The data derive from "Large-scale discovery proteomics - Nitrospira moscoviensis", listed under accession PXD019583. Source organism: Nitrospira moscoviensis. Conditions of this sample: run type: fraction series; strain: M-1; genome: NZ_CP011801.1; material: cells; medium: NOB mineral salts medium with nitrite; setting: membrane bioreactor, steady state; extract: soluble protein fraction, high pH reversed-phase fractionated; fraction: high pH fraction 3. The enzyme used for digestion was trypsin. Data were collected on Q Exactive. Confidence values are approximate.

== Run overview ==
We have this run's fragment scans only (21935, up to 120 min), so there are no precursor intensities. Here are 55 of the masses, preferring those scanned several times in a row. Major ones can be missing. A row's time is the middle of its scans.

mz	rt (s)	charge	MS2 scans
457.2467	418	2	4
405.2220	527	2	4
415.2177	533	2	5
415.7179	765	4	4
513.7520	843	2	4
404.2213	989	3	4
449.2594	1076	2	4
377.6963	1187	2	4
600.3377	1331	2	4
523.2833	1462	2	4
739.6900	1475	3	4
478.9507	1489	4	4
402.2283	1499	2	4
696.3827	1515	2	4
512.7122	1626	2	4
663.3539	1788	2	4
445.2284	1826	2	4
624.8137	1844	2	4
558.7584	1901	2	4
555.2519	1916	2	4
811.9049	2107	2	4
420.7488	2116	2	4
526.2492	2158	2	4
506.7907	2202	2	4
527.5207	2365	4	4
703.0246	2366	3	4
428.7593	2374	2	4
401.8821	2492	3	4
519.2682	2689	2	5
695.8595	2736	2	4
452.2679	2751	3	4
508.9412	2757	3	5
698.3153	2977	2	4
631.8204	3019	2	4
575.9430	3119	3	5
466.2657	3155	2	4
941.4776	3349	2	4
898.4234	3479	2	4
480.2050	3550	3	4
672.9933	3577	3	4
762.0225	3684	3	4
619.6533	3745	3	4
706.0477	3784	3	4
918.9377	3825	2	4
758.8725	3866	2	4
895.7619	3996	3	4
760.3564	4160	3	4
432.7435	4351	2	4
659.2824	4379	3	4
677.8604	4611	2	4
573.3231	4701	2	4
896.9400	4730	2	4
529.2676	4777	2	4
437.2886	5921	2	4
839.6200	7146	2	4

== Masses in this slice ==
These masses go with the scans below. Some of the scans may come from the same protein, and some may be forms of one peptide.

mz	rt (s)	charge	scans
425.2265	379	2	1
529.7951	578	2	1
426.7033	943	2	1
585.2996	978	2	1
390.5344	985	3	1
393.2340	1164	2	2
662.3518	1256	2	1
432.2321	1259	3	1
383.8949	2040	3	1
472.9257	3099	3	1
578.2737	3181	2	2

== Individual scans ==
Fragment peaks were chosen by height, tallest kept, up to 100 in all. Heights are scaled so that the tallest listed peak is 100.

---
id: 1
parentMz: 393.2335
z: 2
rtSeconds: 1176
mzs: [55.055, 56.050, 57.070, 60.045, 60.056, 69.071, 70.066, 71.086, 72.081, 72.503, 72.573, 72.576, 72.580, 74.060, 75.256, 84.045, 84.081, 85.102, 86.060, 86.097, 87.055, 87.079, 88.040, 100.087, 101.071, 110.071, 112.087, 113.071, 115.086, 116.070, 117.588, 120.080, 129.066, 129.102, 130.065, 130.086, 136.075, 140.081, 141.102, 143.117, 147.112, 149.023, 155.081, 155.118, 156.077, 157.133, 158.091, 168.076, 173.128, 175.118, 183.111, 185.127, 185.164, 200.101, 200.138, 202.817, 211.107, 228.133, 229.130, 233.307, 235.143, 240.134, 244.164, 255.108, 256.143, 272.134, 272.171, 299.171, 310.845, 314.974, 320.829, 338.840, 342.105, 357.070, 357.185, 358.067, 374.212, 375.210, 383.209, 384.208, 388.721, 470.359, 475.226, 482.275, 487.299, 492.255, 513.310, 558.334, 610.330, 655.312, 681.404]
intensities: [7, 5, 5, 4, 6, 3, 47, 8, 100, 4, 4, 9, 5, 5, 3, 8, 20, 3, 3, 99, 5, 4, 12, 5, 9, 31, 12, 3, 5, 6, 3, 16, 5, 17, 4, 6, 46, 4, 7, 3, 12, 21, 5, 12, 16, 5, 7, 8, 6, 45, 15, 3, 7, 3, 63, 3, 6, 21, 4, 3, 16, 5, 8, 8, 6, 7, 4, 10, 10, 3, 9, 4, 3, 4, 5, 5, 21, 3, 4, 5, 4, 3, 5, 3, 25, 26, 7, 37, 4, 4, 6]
Proposed sequence: NLAIGAAR [very likely, 85%]
Source protein: Putative Amylo-alpha-1,6-glucosidase (NITMOv2_2514, A0A0K2GEB6)
Peak annotations: 86.097: imm. L/I, 87.055: a1, 112.087: imm. R-NH3, 158.091: y1-NH3, 175.118: y1, 200.101: int. GAA, 200.138: a2, 211.107: b2-NH3, 228.133: b2, 229.130: y2-NH3, 299.171: b3, 357.185: y4-NH3, 374.212: y4, 487.299: y5, 558.334: y6

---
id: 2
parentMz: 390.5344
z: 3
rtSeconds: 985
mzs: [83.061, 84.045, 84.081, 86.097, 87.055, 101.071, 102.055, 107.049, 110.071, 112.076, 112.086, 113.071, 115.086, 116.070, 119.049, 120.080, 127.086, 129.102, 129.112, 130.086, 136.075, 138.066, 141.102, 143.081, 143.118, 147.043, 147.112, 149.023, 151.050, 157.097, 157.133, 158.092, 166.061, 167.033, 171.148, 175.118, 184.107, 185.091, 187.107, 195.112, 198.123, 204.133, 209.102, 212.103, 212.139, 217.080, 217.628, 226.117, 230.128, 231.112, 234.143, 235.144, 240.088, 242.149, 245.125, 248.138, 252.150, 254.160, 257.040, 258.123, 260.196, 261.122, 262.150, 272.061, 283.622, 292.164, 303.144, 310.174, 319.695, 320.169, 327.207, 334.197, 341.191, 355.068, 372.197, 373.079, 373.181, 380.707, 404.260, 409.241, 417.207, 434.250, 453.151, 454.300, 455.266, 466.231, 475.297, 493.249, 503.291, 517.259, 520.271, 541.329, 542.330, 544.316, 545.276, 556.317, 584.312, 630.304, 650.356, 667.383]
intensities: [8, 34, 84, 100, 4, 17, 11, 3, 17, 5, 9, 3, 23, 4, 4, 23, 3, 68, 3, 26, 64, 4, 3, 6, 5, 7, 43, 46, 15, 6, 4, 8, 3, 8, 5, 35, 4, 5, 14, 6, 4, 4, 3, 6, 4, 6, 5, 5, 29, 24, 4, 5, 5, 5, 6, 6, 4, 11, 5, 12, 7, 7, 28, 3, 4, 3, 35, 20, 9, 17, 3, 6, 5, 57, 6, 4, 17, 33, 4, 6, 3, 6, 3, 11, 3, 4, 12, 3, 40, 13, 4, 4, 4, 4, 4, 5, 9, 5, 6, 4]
Proposed sequence: YRPQSEVYK [near certain, 98%]
Source protein: DNA 3'-5' helicase (NITMOv2_2264, A0A0K2GCJ6)
Peak annotations: 84.045: imm. E-H2O, 84.081: imm. K-NH3, 101.071: imm. Q, 102.055: imm. E, 112.086: imm. R-NH3, 129.102: y1-H2O, 129.112: imm. R, 130.086: y1-NH3, 136.075: imm. Y, 147.112: y1, 292.164: y2-H2O, 303.144: b2-NH3, 310.174: y2, 320.169: b2, 409.241: y3, 417.207: y7-NH3^2, 520.271: y4-H2O, 545.276: b4
Probable second peptide in the scan: GRLQEIATKR, charge 3, m/z 391.23; its peaks: 175.118: y1, 404.260: y3, 455.266: b4, 475.297: y4, 584.312: b5

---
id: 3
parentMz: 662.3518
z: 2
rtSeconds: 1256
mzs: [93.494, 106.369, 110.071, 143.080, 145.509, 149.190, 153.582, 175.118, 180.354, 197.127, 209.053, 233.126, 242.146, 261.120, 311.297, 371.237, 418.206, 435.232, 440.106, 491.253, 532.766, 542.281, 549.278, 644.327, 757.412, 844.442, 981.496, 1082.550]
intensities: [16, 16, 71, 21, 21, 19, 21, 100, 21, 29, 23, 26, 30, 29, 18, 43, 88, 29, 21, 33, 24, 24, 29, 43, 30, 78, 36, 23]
Proposed sequence: AAVTHSLGSEPVR [near certain, 99%]
Source protein: DNA 3'-5' helicase (NITMOv2_2264, A0A0K2GCJ6)
Peak annotations: 110.071: imm. H, 143.080: b2, 175.118: y1, 197.127: int. PV, 242.146: b3, 371.237: y3, 491.253: y9^2, 532.766: y10-H2O^2, 549.278: b6-H2O, 644.327: y6, 757.412: y7, 844.442: y8, 981.496: y9, 1082.550: y10

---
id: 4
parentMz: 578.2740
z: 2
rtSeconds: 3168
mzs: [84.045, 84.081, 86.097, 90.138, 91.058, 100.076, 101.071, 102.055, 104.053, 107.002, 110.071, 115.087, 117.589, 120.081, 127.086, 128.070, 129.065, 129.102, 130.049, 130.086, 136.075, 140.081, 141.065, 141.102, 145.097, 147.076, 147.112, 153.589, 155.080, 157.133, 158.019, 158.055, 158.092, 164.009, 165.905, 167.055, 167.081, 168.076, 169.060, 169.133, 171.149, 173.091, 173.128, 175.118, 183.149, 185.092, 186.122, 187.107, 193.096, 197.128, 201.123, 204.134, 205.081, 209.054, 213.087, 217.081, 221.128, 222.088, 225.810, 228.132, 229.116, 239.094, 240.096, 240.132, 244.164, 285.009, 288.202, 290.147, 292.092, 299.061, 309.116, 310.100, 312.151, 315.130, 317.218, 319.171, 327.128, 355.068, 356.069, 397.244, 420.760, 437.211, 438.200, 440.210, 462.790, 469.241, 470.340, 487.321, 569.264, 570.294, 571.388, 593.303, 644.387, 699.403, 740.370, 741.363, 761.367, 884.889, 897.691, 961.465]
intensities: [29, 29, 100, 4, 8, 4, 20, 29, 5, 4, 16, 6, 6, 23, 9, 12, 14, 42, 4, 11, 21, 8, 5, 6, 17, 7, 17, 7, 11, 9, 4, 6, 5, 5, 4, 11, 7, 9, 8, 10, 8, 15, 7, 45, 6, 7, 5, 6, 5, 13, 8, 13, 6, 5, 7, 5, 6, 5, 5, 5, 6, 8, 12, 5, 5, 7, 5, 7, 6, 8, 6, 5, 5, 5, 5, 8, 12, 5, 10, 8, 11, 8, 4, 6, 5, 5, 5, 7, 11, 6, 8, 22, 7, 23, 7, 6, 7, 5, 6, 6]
Proposed sequence: QGETFGVFDR [near certain, 99%]
Source protein: Putative Amylo-alpha-1,6-glucosidase (NITMOv2_2514, A0A0K2GEB6)
Peak annotations: 84.045: imm. E-H2O, 101.071: a1, 102.055: imm. E, 120.081: imm. F, 158.092: a2, 168.076: b2-H2O, 169.060: b2-NH3, 175.118: y1, 290.147: y2, 315.130: b3, 437.211: y3, 569.264: p-H2O^2, 593.303: y5, 740.370: y6

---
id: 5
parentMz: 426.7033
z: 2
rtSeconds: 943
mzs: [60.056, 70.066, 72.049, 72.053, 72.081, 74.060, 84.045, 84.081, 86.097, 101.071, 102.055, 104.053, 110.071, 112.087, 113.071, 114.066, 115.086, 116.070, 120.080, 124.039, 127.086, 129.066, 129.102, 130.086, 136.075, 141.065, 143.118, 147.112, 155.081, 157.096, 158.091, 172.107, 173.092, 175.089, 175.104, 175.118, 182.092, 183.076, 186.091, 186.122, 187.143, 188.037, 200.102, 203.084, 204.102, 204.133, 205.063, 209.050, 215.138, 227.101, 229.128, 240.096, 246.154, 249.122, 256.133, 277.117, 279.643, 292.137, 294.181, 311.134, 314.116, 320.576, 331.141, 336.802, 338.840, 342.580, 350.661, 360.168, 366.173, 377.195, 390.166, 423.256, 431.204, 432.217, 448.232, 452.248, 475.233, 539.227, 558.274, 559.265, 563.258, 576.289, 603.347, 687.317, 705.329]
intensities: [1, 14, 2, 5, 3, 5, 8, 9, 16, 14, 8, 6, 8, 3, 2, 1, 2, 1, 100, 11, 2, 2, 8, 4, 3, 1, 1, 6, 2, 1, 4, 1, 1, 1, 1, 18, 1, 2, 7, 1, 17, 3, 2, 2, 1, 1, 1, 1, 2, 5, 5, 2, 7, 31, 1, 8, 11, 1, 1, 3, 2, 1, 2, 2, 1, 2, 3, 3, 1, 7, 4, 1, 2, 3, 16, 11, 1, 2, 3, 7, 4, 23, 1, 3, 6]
Proposed sequence: FEQAMAR [near certain, 99%]
Source protein: Exodeoxyribonuclease 7 small subunit (xseB, A0A0K2GIV3)
Peak annotations: 84.045: imm. E-H2O, 101.071: imm. Q, 102.055: imm. E, 104.053: imm. M, 112.087: imm. R-NH3, 120.080: imm. F, 158.091: y1-NH3, 172.107: int. QA-CO, 175.089: int. AM-CO, 175.118: y1, 200.102: int. QA, 203.084: int. AM, 229.128: y2-NH3, 246.154: y2, 249.122: a2, 277.117: b2, 331.141: int. QAM, 360.168: y3-NH3, 377.195: y3, 431.204: y4-NH3, 448.232: y4, 559.265: y5-NH3, 576.289: y5, 687.317: y6-H2O, 705.329: y6

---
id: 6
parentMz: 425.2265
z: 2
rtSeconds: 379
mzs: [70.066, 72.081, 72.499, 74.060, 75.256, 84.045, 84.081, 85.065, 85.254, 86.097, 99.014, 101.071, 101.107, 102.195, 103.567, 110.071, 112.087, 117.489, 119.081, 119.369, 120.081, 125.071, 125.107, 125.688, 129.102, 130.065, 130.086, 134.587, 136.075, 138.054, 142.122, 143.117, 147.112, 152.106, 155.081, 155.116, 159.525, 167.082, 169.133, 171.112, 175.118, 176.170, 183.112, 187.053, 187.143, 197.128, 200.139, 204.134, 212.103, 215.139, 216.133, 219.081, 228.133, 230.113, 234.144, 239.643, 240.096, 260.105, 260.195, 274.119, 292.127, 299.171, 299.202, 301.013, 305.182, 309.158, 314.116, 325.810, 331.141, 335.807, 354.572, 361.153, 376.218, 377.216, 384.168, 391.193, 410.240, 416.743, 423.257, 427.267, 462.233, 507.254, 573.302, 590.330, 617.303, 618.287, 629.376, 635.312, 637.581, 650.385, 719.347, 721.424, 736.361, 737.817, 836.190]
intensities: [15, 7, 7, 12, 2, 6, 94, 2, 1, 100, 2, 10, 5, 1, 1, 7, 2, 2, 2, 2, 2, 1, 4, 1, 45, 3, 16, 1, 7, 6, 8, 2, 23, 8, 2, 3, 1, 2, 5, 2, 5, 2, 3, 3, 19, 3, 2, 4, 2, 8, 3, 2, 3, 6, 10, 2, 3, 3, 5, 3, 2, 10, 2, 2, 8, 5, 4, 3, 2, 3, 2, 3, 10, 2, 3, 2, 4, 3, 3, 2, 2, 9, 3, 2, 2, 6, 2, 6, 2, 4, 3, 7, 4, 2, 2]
Proposed sequence: LTQMAASK [near certain, 99%]
Source protein: Putative Outer membrane lipoprotein carrier protein LolA (NITMOv2_0491, A0A0K2G8L8)
Peak annotations: 74.060: imm. T, 84.045: imm. Q-NH3, 84.081: imm. K-NH3, 86.097: imm. L/I, 101.071: imm. Q, 101.107: imm. K, 129.102: y1-H2O, 130.086: y1-NH3, 147.112: y1, 187.143: a2, 197.128: b2-H2O, 212.103: int. AAS-H2O, 215.139: b2, 216.133: y2-H2O, 230.113: int. AAS, 234.144: y2, 274.119: int. MAA, 305.182: y3, 309.158: y6-H2O^2, 331.141: int. QMA, 361.153: int. TQM, 376.218: y4, 507.254: y5, 617.303: y6-H2O, 618.287: y6-NH3, 635.312: y6, 719.347: y7-NH3, 736.361: y7
Probable second peptide in the scan: KAVQYLK, charge 2, m/z 425.26; its peaks: 200.139: b2, 260.195: y2, 423.257: y3, 427.267: b4, 590.330: b5, 650.385: y5, 721.424: y6

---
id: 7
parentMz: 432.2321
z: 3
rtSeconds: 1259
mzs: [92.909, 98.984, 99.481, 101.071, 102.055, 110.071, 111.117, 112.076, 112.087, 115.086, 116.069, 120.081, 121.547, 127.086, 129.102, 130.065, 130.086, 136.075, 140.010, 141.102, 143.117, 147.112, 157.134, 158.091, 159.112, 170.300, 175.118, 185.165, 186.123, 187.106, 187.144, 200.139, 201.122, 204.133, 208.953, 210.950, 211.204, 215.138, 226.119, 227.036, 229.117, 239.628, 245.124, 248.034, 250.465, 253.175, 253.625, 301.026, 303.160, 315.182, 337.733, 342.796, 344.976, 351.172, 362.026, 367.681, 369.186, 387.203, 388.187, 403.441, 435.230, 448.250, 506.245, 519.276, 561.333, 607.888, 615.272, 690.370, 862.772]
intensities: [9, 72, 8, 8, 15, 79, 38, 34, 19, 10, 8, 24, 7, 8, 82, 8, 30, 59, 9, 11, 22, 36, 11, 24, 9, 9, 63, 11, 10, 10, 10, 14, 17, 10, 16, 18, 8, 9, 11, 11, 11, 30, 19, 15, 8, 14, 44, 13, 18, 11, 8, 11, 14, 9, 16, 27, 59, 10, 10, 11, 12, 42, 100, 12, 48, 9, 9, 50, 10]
Proposed sequence: RPDHVELSVSR [near certain, 99%]
Source protein: Putative Amylo-alpha-1,6-glucosidase (NITMOv2_2514, A0A0K2GEB6)
Peak annotations: 102.055: imm. E, 110.071: imm. H, 112.087: imm. R-NH3, 158.091: y1-NH3, 175.118: y1, 245.124: y2-NH3, 253.625: b4^2, 303.160: b5^2, 351.172: b3-H2O, 367.681: b6^2, 369.186: b3, 448.250: y4, 506.245: b4, 561.333: y5, 690.370: y6

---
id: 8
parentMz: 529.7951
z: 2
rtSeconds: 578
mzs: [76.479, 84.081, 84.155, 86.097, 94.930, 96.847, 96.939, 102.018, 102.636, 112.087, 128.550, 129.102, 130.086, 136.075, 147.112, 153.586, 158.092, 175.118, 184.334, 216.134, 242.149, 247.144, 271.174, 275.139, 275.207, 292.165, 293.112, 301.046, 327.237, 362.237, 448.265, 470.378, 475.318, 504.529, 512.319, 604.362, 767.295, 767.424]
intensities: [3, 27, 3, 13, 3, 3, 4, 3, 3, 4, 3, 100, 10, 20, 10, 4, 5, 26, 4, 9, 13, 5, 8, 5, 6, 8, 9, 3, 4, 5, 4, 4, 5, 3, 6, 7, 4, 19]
Proposed sequence: YKYELSKK [near certain, 99%]
Source protein: Translation initiation factor IF-3 (infC, A0A0K2G714)
Peak annotations: 84.081: imm. K-NH3, 86.097: imm. L/I, 129.102: y1-H2O, 130.086: y1-NH3, 136.075: imm. Y, 147.112: y1, 275.139: b2-NH3, 275.207: y2, 292.165: b2, 362.237: y3, 448.265: y7^2, 475.318: y4, 604.362: y5, 767.424: y6

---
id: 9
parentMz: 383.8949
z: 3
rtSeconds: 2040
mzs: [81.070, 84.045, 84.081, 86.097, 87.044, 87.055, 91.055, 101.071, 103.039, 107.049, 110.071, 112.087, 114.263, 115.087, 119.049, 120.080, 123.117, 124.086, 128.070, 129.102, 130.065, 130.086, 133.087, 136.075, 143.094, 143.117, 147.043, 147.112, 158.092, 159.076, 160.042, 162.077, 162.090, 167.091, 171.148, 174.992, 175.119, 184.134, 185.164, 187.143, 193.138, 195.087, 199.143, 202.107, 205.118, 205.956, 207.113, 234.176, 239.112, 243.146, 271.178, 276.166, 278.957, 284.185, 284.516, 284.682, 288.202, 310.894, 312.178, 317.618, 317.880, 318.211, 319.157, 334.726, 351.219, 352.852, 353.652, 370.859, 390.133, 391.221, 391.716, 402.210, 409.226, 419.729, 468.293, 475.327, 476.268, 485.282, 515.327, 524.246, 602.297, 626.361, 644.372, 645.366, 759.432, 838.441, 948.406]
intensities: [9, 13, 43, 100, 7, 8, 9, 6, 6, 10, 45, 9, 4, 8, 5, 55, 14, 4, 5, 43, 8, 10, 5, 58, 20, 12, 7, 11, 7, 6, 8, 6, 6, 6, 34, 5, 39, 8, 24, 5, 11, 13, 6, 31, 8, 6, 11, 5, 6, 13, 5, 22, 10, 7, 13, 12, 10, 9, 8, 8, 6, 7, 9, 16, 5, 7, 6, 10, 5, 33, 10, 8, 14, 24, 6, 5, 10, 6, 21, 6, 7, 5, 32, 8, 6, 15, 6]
Proposed sequence: VVIGHENILR [near certain, 99%]
Source protein: Acyl-[acyl-carrier-protein]--UDP-N-acetylglucosamine O-acyltransferase (lpxA, A0A0K2GG54)
Peak annotations: 84.045: imm. E-H2O, 86.097: imm. L/I, 87.055: imm. N, 110.071: imm. H, 112.087: imm. R-NH3, 158.092: y1-NH3, 171.148: a2, 175.119: y1, 199.143: b2, 271.178: y2-NH3, 288.202: y2, 391.221: y6^2, 419.729: y7^2, 476.268: y8^2, 515.327: y4, 626.361: y5-H2O, 644.372: y5, 838.441: y7

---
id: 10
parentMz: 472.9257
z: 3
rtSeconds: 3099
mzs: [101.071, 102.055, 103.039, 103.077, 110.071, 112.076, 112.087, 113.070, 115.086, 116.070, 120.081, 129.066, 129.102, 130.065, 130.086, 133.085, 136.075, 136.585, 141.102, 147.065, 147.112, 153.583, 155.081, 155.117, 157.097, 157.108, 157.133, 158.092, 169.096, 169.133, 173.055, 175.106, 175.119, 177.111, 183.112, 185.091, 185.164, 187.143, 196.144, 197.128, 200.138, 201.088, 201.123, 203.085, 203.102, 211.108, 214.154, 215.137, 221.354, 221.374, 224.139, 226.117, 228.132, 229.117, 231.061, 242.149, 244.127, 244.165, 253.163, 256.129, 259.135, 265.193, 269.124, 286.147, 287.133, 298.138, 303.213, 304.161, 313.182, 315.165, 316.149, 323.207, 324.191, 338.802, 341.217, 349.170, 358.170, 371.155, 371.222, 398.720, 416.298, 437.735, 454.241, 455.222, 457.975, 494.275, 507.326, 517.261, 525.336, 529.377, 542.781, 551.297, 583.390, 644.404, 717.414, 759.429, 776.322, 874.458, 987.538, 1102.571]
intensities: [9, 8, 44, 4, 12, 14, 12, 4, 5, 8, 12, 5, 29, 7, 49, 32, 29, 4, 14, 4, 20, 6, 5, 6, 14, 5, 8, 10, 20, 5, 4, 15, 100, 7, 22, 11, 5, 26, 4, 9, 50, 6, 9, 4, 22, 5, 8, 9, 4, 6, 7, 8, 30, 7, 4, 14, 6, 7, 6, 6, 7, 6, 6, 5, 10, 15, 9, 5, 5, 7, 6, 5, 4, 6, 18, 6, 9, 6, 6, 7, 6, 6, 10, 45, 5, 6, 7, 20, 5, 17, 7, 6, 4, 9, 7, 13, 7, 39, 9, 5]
Proposed sequence: TTLNIDDDLIKR [near certain, 99%]
Source protein: Antitoxin VapB32 (vapB, A0A0K2GFB7)
Peak annotations: 112.087: imm. R-NH3, 157.108: y1-H2O, 158.092: y1-NH3, 175.106: a2, 175.119: y1, 185.091: b2-H2O, 200.138: y3-NH3^2, 203.102: b2, 265.193: y4^2, 303.213: y2, 341.217: int. LNI, 371.222: y6-H2O^2, 416.298: y3, 437.735: y7^2, 494.275: y8^2, 529.377: y4, 542.781: y9-NH3^2, 551.297: y9^2, 644.404: y5, 759.429: y6, 874.458: y7, 987.538: y8

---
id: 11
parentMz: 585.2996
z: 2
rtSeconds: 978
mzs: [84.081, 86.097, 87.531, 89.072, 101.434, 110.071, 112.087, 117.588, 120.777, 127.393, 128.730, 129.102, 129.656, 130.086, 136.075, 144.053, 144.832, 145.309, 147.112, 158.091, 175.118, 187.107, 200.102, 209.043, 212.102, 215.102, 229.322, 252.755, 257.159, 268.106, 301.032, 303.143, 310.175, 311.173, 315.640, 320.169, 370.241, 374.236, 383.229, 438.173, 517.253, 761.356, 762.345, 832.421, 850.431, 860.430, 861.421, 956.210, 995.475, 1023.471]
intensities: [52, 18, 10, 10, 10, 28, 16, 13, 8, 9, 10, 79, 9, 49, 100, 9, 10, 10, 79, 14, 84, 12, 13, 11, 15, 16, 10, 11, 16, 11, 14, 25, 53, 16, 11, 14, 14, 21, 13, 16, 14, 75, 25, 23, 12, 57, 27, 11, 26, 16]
The same neutral mass as scan 2, at another charge and at about the same time. The peaks in common include that scan's b2, y1 and y2.
Proposed sequence: YRPQSEVYK [near certain, 98%]
Source protein: DNA 3'-5' helicase (NITMOv2_2264, A0A0K2GCJ6)
Peak annotations: 84.081: imm. K-NH3, 112.087: imm. R-NH3, 129.102: y1-H2O, 130.086: y1-NH3, 136.075: imm. Y, 147.112: y1, 303.143: b2-NH3, 310.175: y2, 320.169: b2, 761.356: b6, 832.421: y7-H2O, 850.431: y7, 860.430: b7, 1023.471: b8

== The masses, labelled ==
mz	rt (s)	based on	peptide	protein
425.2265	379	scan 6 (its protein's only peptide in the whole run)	LTQMAASK	Putative Outer membrane lipoprotein carrier protein LolA (A0A0K2G8L8) (rests on one peptide)
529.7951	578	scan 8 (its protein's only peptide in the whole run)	YKYELSKK	infC (rests on one peptide)
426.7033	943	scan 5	FEQAMAR	xseB
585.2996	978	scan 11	YRPQSEVYK	DNA 3'-5' helicase (A0A0K2GCJ6)
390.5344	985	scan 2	YRPQSEVYK	DNA 3'-5' helicase (A0A0K2GCJ6)
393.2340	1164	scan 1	NLAIGAAR	Putative Amylo-alpha-1,6-glucosidase (A0A0K2GEB6)
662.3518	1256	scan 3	AAVTHSLGSEPVR	DNA 3'-5' helicase (A0A0K2GCJ6)
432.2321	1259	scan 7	RPDHVELSVSR	Putative Amylo-alpha-1,6-glucosidase (A0A0K2GEB6)
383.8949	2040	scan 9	VVIGHENILR	lpxA
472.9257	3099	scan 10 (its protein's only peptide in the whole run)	TTLNIDDDLIKR	vapB (rests on one peptide)
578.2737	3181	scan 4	QGETFGVFDR	Putative Amylo-alpha-1,6-glucosidase (A0A0K2GEB6)

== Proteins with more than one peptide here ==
- Scans 1, 4 and 7: 3 peptides of Putative Amylo-alpha-1,6-glucosidase (NITMOv2_2514, A0A0K2GEB6). These scans cover residues 29-38, 686-693 and 701-711 of its 722 residues.
- Scans 2, 3 and 11: 2 peptides of DNA 3'-5' helicase (NITMOv2_2264, A0A0K2GCJ6). These scans cover residues 1088-1109 of its 1123 residues.